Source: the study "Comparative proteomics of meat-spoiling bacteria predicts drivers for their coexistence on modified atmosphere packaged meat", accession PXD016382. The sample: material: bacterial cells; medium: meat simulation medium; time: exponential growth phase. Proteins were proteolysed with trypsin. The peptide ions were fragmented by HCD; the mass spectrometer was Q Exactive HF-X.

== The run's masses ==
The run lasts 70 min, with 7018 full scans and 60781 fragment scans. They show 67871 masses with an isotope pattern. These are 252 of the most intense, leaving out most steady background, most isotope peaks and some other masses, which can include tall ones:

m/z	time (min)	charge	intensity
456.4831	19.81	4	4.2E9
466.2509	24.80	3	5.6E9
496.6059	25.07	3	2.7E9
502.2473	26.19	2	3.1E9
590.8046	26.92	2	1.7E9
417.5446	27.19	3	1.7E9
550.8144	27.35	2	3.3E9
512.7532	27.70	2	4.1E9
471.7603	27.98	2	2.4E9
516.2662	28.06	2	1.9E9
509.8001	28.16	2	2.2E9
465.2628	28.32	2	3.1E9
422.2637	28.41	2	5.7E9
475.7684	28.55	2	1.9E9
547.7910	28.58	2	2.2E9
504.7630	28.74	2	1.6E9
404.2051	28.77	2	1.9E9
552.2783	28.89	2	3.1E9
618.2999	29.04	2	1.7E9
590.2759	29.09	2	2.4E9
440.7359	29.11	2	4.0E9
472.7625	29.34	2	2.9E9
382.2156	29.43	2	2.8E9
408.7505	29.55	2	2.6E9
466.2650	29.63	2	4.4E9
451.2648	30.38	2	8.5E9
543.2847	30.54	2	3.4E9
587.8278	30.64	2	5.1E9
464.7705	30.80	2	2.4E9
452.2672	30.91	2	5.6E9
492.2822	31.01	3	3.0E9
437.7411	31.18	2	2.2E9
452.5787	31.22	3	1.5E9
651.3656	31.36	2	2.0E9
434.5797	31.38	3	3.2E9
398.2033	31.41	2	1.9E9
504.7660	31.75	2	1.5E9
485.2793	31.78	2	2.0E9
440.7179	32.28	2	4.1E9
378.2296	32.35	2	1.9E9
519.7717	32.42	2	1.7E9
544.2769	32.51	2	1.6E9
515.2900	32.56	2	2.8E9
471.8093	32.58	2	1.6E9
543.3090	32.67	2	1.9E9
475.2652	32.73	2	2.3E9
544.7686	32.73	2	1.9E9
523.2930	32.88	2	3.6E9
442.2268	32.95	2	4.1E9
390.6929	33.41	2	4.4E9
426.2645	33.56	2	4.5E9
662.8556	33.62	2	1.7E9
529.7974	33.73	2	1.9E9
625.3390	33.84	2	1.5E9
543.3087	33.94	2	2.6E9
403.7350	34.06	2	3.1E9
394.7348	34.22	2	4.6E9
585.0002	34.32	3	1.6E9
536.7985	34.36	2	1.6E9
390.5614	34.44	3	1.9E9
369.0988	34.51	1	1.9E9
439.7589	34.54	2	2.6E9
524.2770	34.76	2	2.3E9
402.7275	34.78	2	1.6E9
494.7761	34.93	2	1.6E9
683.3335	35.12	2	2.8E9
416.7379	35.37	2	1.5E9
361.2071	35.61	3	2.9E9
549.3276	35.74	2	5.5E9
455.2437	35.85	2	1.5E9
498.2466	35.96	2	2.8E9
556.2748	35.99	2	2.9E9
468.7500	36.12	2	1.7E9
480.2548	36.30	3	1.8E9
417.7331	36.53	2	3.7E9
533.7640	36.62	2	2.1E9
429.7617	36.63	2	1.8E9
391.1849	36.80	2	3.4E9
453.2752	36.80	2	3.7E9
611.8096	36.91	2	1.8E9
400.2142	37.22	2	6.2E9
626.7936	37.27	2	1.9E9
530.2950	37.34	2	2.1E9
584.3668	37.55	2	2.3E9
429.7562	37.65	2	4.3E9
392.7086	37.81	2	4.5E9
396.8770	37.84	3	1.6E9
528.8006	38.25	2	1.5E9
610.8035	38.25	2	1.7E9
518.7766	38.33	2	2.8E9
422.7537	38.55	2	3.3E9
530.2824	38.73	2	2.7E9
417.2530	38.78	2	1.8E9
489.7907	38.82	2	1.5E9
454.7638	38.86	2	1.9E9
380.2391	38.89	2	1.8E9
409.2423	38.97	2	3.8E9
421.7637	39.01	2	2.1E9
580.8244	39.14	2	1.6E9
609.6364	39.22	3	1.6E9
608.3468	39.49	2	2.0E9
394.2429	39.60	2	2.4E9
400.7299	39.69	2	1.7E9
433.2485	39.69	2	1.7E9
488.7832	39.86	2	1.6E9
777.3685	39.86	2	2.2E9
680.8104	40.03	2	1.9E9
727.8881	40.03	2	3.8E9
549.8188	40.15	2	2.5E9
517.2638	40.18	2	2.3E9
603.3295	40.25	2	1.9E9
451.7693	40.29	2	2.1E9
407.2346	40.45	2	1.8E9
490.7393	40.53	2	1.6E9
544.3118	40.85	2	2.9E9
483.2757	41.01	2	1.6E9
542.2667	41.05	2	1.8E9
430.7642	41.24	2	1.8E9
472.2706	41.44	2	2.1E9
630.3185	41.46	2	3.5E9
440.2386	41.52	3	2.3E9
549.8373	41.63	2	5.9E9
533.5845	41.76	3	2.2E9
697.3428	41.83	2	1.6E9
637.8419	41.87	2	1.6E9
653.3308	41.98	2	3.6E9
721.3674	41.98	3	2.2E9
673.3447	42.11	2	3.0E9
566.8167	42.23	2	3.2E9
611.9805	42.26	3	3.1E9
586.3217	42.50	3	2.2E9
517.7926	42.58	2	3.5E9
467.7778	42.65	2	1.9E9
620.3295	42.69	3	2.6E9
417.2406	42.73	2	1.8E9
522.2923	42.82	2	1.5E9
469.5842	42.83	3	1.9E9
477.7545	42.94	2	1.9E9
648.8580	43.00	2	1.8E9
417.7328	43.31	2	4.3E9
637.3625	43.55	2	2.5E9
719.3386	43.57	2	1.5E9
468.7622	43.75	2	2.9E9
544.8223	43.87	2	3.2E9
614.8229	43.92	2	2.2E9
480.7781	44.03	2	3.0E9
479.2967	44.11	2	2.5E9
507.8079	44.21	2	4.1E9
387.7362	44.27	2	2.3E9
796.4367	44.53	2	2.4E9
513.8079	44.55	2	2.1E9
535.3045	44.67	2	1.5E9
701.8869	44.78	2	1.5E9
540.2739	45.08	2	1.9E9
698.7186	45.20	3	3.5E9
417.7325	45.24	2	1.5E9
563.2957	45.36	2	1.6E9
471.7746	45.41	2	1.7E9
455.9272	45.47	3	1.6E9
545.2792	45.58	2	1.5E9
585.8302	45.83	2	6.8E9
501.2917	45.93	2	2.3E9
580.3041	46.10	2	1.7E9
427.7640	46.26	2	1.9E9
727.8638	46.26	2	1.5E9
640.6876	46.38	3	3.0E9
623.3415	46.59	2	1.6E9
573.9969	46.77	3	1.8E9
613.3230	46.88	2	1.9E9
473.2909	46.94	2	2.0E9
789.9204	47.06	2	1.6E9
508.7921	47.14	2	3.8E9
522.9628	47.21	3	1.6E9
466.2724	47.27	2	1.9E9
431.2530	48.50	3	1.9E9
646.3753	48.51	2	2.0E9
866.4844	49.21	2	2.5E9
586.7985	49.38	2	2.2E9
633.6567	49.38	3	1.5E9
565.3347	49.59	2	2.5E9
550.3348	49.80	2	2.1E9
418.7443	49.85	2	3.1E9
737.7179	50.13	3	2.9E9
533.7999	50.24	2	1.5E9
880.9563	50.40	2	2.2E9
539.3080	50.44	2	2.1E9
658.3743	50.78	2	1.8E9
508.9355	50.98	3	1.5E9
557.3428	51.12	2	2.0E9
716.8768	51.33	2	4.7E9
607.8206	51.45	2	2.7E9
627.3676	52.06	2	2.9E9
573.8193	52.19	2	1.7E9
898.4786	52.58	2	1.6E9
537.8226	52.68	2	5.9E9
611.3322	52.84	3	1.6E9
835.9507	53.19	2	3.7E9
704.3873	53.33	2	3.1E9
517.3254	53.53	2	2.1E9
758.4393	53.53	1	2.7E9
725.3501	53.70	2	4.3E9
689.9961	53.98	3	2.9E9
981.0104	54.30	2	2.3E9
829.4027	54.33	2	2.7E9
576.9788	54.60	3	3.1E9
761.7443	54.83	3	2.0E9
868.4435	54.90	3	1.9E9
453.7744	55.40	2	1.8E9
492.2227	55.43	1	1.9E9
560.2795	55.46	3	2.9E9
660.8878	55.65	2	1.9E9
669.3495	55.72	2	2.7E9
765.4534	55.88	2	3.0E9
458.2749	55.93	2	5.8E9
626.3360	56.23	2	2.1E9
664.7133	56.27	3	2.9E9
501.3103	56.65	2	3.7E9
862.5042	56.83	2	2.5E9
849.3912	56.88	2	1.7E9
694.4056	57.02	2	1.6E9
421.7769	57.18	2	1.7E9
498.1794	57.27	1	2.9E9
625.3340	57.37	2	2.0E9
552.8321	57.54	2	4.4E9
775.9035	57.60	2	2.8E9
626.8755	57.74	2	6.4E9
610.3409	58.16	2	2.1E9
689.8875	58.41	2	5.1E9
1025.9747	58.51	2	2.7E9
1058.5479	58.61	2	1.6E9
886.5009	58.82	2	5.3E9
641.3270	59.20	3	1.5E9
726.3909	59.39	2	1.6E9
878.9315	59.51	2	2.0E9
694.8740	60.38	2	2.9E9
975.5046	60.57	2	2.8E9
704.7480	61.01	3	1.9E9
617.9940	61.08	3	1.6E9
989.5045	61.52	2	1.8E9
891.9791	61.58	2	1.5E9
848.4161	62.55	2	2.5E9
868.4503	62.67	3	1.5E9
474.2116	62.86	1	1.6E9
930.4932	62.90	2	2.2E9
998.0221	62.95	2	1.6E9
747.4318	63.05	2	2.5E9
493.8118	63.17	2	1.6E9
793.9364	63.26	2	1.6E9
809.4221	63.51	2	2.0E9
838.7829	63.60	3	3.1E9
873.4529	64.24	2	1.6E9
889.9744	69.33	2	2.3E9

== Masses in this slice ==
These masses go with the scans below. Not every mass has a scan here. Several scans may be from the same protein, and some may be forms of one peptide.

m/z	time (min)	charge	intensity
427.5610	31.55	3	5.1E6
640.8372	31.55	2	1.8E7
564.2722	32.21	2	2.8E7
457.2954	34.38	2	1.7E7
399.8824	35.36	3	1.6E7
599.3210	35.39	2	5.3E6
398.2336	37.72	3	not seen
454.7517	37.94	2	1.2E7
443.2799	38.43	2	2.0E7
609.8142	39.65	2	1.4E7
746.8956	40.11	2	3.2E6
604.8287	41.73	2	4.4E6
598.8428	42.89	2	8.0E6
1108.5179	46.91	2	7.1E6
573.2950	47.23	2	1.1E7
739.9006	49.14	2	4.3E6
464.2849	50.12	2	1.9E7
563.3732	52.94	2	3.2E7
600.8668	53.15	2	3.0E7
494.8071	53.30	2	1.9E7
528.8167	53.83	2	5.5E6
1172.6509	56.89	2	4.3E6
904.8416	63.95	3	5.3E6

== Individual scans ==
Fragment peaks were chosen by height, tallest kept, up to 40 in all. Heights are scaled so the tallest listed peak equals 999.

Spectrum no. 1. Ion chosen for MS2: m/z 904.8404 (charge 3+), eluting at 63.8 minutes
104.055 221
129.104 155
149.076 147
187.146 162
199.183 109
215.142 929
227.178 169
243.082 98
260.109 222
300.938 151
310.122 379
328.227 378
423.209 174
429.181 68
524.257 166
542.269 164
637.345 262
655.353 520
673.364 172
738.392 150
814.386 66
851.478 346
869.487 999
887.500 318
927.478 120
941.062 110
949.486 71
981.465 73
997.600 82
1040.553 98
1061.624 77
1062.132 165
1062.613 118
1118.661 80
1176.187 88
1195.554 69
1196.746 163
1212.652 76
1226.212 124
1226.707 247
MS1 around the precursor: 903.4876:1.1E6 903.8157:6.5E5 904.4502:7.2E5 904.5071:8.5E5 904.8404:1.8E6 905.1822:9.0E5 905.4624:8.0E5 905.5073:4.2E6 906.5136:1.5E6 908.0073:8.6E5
Possible identities: unassigned

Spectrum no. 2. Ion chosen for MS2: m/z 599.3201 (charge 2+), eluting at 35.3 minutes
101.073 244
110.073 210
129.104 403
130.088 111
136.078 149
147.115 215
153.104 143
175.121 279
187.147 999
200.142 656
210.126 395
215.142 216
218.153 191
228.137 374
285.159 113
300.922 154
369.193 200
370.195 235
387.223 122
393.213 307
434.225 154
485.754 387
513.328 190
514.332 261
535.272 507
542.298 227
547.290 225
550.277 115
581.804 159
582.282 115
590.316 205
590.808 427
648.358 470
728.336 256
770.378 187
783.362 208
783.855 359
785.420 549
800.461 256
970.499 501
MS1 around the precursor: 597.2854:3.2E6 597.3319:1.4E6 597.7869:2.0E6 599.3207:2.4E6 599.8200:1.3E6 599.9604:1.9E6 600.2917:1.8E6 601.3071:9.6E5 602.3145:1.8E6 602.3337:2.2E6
Possible identities:
* NLGQHLTAMGR, probability 99%
Peak assignments:
175.121 y1+
434.225 y4+
535.272 y5+
648.358 y6+
785.420 y7+
393.213 y7++
970.499 y9+
485.754 y9++
542.298 y10++
228.137 b2+
285.159 b3+
550.277 b5+
210.126 b2-H2O+
200.142 a2+
590.316 p-H2O++
590.808 p-NH3++
187.147 internal LT-CO
215.142 internal LT
101.073 imm(Q)
110.073 imm(H)

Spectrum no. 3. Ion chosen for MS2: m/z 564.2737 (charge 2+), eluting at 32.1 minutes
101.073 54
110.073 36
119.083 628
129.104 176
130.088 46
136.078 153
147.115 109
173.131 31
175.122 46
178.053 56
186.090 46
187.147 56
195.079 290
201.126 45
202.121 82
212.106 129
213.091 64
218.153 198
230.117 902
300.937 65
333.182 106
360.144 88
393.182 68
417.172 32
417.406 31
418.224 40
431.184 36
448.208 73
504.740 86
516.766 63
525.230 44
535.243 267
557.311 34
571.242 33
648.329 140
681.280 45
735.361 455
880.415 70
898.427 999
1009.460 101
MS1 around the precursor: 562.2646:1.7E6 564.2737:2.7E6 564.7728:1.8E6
Possible identities:
* TQYSLSDDAK, probability 99%
Peak assignments:
147.115 y1+
218.153 y2+
333.182 y3+
448.208 y4+
535.243 y5+
648.329 y6+
735.361 y7+
898.427 y8+
230.117 b2+
393.182 b3+
129.104 y1-H2O+
130.088 y1-NH3+
201.126 y2-NH3+
431.184 y4-NH3+
880.415 y8-H2O+
1009.460 y9-NH3+
504.740 y9-H2O++
212.106 b2-H2O+
213.091 b2-NH3+
202.121 a2+
101.073 imm(Q)
136.078 imm(Y)

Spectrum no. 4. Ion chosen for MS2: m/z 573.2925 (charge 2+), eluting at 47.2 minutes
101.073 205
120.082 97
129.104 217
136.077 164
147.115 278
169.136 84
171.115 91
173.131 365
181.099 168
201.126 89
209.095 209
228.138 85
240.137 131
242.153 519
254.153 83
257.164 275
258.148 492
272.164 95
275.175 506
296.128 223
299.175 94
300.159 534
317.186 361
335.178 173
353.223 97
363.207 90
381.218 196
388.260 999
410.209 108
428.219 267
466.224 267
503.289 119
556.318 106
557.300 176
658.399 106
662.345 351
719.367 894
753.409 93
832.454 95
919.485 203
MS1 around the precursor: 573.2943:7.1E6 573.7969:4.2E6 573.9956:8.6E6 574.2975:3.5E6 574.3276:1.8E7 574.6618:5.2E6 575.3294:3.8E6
Possible identities:
* EPSLGPVMGMK, probability 90%
Peak assignments:
147.115 y1+
335.178 y3+
466.224 y4+
662.345 y6+
719.367 y7+
832.454 y8+
919.485 y9+
129.104 y1-H2O+
209.095 b2-H2O+
296.128 b3-H2O+
240.137 internal SLG-H2O
254.153 internal GPV
258.148 internal SLG

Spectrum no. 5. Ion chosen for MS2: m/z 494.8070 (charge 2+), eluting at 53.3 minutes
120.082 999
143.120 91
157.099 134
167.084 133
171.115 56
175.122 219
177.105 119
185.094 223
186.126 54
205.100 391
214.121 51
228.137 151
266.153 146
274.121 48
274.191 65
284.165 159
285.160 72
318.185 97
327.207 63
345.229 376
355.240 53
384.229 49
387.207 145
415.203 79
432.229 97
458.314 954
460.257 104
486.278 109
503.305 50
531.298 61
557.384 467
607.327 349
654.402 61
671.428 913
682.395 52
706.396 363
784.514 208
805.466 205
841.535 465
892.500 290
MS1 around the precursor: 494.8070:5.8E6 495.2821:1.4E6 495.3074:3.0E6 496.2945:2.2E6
Possible identities:
* FGLNVIAVR, probability 99%
Peak assignments:
175.122 y1+
274.191 y2+
345.229 y3+
458.314 y4+
557.384 y5+
671.428 y6+
784.514 y7+
841.535 y8+
205.100 b2+
318.185 b3+
432.229 b4+
531.298 b5+
654.402 y6-NH3+
415.203 b4-NH3+
177.105 a2+
503.305 a5+
143.120 internal GL-CO
171.115 internal GL
186.126 internal NV-CO
214.121 internal NV
228.137 internal LN
285.160 internal GLN
327.207 internal LNV
384.229 internal GLNV
120.082 imm(F)

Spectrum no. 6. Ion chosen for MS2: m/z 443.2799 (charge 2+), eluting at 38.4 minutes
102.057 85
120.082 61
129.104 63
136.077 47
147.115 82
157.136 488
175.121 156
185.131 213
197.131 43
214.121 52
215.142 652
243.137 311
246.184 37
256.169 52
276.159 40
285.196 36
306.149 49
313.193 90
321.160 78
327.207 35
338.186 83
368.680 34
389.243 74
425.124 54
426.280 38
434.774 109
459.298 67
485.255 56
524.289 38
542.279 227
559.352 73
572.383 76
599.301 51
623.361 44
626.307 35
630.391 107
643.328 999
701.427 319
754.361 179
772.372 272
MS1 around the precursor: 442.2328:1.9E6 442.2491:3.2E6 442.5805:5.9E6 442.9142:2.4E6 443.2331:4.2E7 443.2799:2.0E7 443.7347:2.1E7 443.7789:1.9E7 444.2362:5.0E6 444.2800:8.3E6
Possible identities:
* ALAAAVIEK, probability 99%
Peak assignments:
147.115 y1+
276.159 y2+
389.243 y3+
559.352 y5+
630.391 y6+
701.427 y7+
185.131 b2+
256.169 b3+
327.207 b4+
129.104 y1-H2O+
157.136 a2+
214.121 internal AAA
313.193 internal AAAV
102.057 imm(E)

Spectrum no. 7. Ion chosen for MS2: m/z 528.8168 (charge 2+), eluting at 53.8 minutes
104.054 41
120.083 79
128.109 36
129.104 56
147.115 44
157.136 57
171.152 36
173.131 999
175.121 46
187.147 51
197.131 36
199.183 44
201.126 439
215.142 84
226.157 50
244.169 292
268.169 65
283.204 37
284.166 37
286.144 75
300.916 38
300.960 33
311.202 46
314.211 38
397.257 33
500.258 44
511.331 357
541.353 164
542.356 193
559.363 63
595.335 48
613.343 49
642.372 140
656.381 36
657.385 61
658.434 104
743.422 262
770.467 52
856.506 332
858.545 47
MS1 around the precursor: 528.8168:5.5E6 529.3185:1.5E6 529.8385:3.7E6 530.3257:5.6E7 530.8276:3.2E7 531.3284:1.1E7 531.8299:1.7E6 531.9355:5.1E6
Possible identities:
* SILTMPGLPK, probability 99%
Peak assignments:
147.115 y1+
244.169 y2+
511.331 y5+
642.372 y6+
743.422 y7+
856.506 y8+
201.126 b2+
314.211 b3+
129.104 y1-H2O+
226.157 y2-H2O+
173.131 a2+
187.147 internal LT-CO
197.131 internal LT-H2O
215.142 internal LT
268.169 internal PGL
104.054 imm(M)

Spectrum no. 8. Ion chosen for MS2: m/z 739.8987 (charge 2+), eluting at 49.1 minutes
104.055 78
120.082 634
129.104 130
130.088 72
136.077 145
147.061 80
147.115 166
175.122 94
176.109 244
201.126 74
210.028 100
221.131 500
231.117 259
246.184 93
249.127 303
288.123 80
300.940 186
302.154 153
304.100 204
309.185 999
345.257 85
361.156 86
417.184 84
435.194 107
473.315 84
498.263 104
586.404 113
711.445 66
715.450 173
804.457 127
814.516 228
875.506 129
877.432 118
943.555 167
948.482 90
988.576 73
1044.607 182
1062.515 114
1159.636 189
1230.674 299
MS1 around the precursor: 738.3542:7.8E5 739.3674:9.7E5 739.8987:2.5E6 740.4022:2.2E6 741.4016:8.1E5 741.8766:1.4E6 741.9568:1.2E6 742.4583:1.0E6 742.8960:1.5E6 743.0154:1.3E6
Possible identities:
* FTADTEVELQVVK, probability 99%
Peak assignments:
147.115 y1+
246.184 y2+
345.257 y3+
473.315 y4+
586.404 y5+
715.450 y6+
814.516 y7+
943.555 y8+
1044.607 y9+
1159.636 y10+
1230.674 y11+
249.127 b2+
435.194 b4+
129.104 y1-H2O+
130.088 y1-NH3+
231.117 b2-H2O+
302.154 b3-H2O+
417.184 b4-H2O+
221.131 a2+
288.123 internal TAD
120.082 imm(F)

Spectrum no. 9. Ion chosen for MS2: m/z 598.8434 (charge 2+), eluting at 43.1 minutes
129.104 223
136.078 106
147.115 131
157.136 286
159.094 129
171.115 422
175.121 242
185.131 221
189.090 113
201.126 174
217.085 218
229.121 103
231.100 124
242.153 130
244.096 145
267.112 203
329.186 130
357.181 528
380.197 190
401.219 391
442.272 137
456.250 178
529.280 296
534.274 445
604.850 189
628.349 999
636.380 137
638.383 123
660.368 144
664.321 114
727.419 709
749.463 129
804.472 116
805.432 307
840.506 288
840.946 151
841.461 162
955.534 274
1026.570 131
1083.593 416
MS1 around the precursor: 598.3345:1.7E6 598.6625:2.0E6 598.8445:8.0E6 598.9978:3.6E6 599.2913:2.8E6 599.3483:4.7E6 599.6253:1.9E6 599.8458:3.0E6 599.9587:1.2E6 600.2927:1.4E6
Possible identities:
* IGADLVVQPER, probability 99%
Peak assignments:
175.121 y1+
401.219 y3+
529.280 y4+
628.349 y5+
727.419 y6+
840.506 y7+
955.534 y8+
1026.570 y9+
1083.593 y10+
171.115 b2+
242.153 b3+
357.181 b4+
329.186 a4+
201.126 internal DL-CO
229.121 internal DL
244.096 internal GAD

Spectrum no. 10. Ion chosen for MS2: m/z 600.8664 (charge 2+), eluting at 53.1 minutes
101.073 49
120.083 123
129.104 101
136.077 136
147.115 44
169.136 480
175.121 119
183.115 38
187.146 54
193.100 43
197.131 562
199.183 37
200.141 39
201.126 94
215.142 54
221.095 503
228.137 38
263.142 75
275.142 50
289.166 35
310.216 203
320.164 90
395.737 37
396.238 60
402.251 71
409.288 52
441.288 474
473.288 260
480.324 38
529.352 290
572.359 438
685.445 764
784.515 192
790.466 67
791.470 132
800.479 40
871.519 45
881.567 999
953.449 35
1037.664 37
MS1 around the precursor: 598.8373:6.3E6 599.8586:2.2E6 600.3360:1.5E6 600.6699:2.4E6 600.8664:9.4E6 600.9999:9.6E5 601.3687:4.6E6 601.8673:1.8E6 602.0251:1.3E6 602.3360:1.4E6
Possible identities:
* YGVPVIVAINR, probability 99%
Peak assignments:
175.121 y1+
289.166 y2+
402.251 y3+
473.288 y4+
572.359 y5+
685.445 y6+
784.515 y7+
881.567 y8+
441.288 y8++
1037.664 y10+
221.095 b2+
320.164 b3+
193.100 a2+
169.136 internal VP-CO
197.131 internal VP
200.141 internal IN-CO
228.137 internal IN
310.216 internal PVI
409.288 internal VPVI
480.324 internal PVIVA
136.077 imm(Y)

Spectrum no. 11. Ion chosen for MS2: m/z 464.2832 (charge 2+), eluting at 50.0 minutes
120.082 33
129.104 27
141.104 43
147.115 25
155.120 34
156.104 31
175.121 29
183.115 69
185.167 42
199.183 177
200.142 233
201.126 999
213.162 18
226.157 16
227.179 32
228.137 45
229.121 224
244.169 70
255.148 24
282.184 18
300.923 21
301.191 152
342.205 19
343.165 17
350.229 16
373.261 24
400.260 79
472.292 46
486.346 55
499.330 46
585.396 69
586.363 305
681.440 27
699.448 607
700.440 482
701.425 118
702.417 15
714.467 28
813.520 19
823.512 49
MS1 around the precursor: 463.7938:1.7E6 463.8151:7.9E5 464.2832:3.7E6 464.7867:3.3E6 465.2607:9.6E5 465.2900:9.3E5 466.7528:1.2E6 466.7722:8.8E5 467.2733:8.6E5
Possible identities:
* DILSVVGPK, probability 99%
Peak assignments:
147.115 y1+
244.169 y2+
301.191 y3+
400.260 y4+
499.330 y5+
586.363 y6+
699.448 y7+
350.229 y7++
229.121 b2+
342.205 b3+
129.104 y1-H2O+
226.157 y2-H2O+
681.440 y7-H2O+
201.126 a2+
199.183 internal IL-CO
227.179 internal IL

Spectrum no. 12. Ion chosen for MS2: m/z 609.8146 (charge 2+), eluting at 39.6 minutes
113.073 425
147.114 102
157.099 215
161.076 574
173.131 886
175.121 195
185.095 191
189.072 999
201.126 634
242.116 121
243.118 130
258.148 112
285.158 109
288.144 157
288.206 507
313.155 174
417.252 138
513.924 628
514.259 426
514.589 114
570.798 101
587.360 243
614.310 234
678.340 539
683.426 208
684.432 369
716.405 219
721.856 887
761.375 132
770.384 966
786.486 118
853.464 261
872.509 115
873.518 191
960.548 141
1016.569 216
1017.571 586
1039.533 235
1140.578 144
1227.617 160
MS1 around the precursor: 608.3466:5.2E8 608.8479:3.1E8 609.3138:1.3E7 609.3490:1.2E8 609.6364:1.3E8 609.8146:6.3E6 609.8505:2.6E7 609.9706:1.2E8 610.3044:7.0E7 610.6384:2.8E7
Possible identities:
* DLNSENVDALK picked at isotope +1, probability 30%
* FPEEEILADR, probability 10%
Peak assignments (first sequence):
147.114 y1+
201.126 a2+

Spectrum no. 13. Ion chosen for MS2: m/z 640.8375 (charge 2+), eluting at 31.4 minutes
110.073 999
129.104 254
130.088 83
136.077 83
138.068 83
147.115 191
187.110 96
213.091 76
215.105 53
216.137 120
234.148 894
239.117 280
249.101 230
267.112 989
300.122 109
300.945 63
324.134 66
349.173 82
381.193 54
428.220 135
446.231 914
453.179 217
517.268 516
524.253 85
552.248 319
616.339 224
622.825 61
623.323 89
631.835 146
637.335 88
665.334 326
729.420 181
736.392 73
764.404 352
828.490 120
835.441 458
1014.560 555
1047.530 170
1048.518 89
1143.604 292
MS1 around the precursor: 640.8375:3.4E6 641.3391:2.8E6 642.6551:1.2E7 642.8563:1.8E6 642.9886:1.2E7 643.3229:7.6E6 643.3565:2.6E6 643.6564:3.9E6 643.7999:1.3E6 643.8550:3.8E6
Possible identities:
* HEGEVIVAPDSK, probability 99%
Peak assignments:
147.115 y1+
234.148 y2+
349.173 y3+
446.231 y4+
517.268 y5+
616.339 y6+
729.420 y7+
828.490 y8+
1014.560 y10+
1143.604 y11+
267.112 b2+
324.134 b3+
453.179 b4+
552.248 b5+
665.334 b6+
764.404 b7+
835.441 b8+
1047.530 b10+
129.104 y1-H2O+
130.088 y1-NH3+
216.137 y2-H2O+
428.220 y4-H2O+
249.101 b2-H2O+
239.117 a2+
524.253 a5+
637.335 a6+
631.835 p-H2O++
213.091 internal PD
300.122 internal PDS
110.073 imm(H)

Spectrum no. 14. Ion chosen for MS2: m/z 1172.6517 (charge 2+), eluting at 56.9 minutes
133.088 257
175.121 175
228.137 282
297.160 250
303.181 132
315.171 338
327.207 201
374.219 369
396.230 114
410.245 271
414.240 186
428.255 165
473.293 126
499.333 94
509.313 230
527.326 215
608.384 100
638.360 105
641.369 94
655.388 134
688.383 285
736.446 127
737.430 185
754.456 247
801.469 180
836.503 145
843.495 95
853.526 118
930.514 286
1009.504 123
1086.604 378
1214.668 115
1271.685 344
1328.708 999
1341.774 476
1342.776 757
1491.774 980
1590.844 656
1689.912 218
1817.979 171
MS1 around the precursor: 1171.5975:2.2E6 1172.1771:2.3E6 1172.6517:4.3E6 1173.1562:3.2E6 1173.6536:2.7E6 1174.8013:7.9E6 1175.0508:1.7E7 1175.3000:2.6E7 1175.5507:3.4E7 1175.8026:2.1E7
Possible identities:
* LNSIVQVVYGGQGVELSQVAQR, probability 99%
Peak assignments:
175.121 y1+
303.181 y2+
374.219 y3+
473.293 y4+
688.383 y6+
801.469 y7+
930.514 y8+
1086.604 y10+
1214.668 y11+
1271.685 y12+
1328.708 y13+
1491.774 y14+
1590.844 y15+
1689.912 y16+
1817.979 y17+
228.137 b2+
315.171 b3+
428.255 b4+
527.326 b5+
655.388 b6+
754.456 b7+
853.526 b8+
297.160 b3-H2O+
410.245 b4-H2O+
509.313 b5-H2O+
638.360 b6-NH3+
736.446 b7-H2O+
737.430 b7-NH3+
836.503 b8-NH3+
499.333 a5+
327.207 internal VQV
414.240 internal NSIV

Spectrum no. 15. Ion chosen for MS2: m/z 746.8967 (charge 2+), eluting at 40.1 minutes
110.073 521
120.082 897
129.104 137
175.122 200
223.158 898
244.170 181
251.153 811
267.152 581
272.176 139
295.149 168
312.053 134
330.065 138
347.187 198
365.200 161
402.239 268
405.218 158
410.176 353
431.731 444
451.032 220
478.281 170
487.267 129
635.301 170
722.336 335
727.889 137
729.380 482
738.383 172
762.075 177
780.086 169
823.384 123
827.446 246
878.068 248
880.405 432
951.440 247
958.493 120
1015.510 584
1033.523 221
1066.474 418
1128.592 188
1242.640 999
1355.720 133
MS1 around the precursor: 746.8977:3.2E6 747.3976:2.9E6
Possible identities:
* HINIGMGGPTSGVPR, probability 99%
Peak assignments:
175.122 y1+
272.176 y2+
827.446 y9+
958.493 y10+
1015.510 y11+
1128.592 y12+
1242.640 y13+
1355.720 y14+
251.153 b2+
365.200 b3+
478.281 b4+
405.218 y9-H2O++
347.187 b3-H2O+
223.158 a2+
738.383 p-NH3++
110.073 imm(H)

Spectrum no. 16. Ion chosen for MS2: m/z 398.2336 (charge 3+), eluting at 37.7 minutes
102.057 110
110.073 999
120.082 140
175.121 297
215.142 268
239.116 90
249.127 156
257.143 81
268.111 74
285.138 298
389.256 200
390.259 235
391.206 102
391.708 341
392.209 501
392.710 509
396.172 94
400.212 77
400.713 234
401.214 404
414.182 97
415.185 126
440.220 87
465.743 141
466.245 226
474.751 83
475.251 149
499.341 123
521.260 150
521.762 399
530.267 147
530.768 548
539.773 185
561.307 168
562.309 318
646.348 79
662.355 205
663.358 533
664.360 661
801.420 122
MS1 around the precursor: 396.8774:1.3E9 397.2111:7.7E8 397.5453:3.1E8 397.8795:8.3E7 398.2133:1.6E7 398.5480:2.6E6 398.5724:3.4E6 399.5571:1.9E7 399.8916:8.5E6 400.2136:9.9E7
Possible identities: unknown

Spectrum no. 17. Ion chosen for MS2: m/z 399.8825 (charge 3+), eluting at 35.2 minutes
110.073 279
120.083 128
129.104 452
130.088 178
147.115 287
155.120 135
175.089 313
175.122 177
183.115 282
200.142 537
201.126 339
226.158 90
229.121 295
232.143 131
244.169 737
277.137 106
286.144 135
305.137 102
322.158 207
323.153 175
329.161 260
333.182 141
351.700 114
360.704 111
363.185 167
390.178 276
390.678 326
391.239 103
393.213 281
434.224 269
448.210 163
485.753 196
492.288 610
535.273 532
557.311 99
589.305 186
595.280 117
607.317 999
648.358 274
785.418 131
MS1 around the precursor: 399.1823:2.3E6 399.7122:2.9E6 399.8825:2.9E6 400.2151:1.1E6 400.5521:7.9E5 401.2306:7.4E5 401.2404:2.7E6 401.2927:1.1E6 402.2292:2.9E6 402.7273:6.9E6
The same neutral mass as scan 2, in a different charge state and at about the same time. Shared peaks include scan 2's y1+, y4+, y5+, y6+, y7+, y7++ and y9++.
Possible identities:
* NLGQHLTAMGR, probability 99%
Peak assignments:
175.122 y1+
232.143 y2+
363.185 y3+
434.224 y4+
535.273 y5+
648.358 y6+
785.418 y7+
393.213 y7++
485.753 y9++
200.142 a2+
110.073 imm(H)

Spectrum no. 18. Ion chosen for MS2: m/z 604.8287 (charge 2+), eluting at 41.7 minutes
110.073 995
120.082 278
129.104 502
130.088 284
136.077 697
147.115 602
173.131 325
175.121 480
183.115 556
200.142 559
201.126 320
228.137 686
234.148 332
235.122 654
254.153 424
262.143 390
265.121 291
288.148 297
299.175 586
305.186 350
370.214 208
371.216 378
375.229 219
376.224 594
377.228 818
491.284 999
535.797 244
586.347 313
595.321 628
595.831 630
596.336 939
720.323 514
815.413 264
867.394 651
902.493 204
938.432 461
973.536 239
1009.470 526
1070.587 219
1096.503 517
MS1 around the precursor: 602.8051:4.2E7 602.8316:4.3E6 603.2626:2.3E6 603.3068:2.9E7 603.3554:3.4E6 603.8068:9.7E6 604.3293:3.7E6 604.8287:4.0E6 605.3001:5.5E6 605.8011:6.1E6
Possible identities:
* HPAALDIDIDK picked at isotope +1, probability 99%
Peak assignments:
147.115 y1+
262.143 y2+
375.229 y3+
902.493 y8+
973.536 y9+
1070.587 y10+
535.797 y10++
235.122 b2+
129.104 y1-H2O+
130.088 y1-NH3+
288.148 b3-H2O+
815.413 b8-H2O+
595.321 p-H2O++
110.073 imm(H)

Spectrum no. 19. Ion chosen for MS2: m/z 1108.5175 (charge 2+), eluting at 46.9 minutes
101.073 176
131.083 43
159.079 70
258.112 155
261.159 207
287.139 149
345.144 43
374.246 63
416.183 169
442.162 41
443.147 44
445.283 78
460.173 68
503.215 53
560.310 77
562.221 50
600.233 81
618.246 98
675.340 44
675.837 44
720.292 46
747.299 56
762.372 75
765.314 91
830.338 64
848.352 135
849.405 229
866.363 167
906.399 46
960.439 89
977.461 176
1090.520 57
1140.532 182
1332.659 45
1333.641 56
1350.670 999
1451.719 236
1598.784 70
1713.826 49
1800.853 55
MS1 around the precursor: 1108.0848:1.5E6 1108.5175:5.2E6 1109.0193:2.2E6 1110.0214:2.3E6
Possible identities:
* SAQESDFTPLYQSSDDAINK, probability 99%
Peak assignments:
261.159 y2+
374.246 y3+
445.283 y4+
560.310 y5+
675.340 y6+
762.372 y7+
849.405 y8+
977.461 y9+
1140.532 y10+
1350.670 y12+
675.837 y12++
1451.719 y13+
1598.784 y14+
1713.826 y15+
1800.853 y16+
159.079 b2+
287.139 b3+
416.183 b4+
503.215 b5+
618.246 b6+
765.314 b7+
866.363 b8+
960.439 y9-NH3+
1332.659 y12-H2O+
1333.641 y12-NH3+
600.233 b6-H2O+
747.299 b7-H2O+
848.352 b8-H2O+
131.083 a2+
258.112 internal QE
345.144 internal QES
460.173 internal QESD
101.073 imm(Q)

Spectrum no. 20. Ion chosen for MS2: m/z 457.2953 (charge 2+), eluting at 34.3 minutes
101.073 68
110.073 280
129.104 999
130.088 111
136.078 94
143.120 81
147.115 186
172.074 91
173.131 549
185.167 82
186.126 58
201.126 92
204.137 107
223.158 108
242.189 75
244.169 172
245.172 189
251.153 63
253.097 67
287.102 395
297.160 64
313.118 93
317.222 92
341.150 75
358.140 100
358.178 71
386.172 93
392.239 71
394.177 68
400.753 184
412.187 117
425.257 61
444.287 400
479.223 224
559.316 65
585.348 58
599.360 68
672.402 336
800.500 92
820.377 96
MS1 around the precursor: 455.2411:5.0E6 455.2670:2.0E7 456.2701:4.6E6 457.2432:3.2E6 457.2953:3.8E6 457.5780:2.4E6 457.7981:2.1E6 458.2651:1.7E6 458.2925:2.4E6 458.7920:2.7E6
Possible identities:
* IKLDPTVK, probability 99%
Peak assignments:
147.115 y1+
444.287 y4+
559.316 y5+
672.402 y6+
800.500 y7+
400.753 y7++
242.189 b2+
129.104 y1-H2O+
130.088 y1-NH3+
392.239 y7-NH3++

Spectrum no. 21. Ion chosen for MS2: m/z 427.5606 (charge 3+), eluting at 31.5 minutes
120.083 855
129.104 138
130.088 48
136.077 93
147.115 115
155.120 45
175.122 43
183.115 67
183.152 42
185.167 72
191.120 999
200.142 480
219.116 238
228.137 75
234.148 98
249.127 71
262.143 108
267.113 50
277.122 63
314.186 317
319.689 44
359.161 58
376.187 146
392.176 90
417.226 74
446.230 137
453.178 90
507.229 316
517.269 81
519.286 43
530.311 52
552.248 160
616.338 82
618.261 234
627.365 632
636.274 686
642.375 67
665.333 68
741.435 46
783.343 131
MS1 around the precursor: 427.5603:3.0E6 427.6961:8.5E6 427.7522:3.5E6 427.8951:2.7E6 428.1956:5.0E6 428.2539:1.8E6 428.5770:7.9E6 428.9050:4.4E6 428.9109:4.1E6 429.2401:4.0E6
The same neutral mass as scan 13, at another charge and at about the same time. Recurring here: scan 13's b4+, b5+, b6+, y1+, y2+, y4+, y5+ and y6+.
Possible identities:
* HEGEVIVAPDSK, probability 90%
Peak assignments:
147.115 y1+
234.148 y2+
446.230 y4+
517.269 y5+
616.338 y6+
267.113 b2+
453.178 b4+
552.248 b5+
665.333 b6+
129.104 y1-H2O+
130.088 y1-NH3+
Likely interfering peptide: AFEMNDK [z=2] - b2+ 219.116, y2+ 262.143, y3+ 376.187, y4+ 507.229, y5+ 636.274, y6+ 783.343

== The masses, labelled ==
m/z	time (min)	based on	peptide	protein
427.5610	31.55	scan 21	HEGEVIVAPDSK	TrkA family potassium uptake protein (A0AB35FVY4)
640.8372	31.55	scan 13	HEGEVIVAPDSK	TrkA family potassium uptake protein (A0AB35FVY4)
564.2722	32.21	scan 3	TQYSLSDDAK	fhs
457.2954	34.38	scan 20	IKLDPTVK	fhs
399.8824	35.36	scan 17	NLGQHLTAMGR	fhs
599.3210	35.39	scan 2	NLGQHLTAMGR	fhs
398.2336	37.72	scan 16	unknown	-
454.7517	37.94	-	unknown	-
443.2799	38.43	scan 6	ALAAAVIEK	fhs
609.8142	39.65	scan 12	DLNSENVDALK picked at isotope +1 (only a guess)	fhs, if the peptide is right
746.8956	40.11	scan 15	HINIGMGGPTSGVPR	fhs
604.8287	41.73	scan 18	HPAALDIDIDK picked at isotope +1	fhs
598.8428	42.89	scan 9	IGADLVVQPER	TrkA family potassium uptake protein (A0AB35FVY4)
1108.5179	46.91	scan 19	SAQESDFTPLYQSSDDAINK	fhs
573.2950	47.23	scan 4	EPSLGPVMGMK	fhs
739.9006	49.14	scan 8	FTADTEVELQVVK	fhs
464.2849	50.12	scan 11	DILSVVGPK	TrkA family potassium uptake protein (A0AB35FVY4)
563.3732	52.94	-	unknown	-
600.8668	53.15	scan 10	YGVPVIVAINR	fhs
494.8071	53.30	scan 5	FGLNVIAVR	TrkA family potassium uptake protein (A0AB35FVY4)
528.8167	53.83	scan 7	SILTMPGLPK	fhs
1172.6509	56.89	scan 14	LNSIVQVVYGGQGVELSQVAQR	fhs
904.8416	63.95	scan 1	unknown	-

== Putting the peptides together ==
- Scans 2, 3, 4, 6, 7, 8, 10, 14, 15, 17, 18, 19 and 20: 12 peptides of Formate--tetrahydrofolate ligase (fhs, A0AB35FYW7). These scans cover residues 40-47, 94-104, 175-189, 358-392, 417-467, 487-496 and 526-546 of its 554 residues. Scan 12 may belong here too.
- Scans 5, 9, 11, 13 and 21: 4 peptides of TrkA family potassium uptake protein (KII88_00270, A0AB35FVY4). These scans cover residues 112-122, 173-193 and 200-208 of its 220 residues.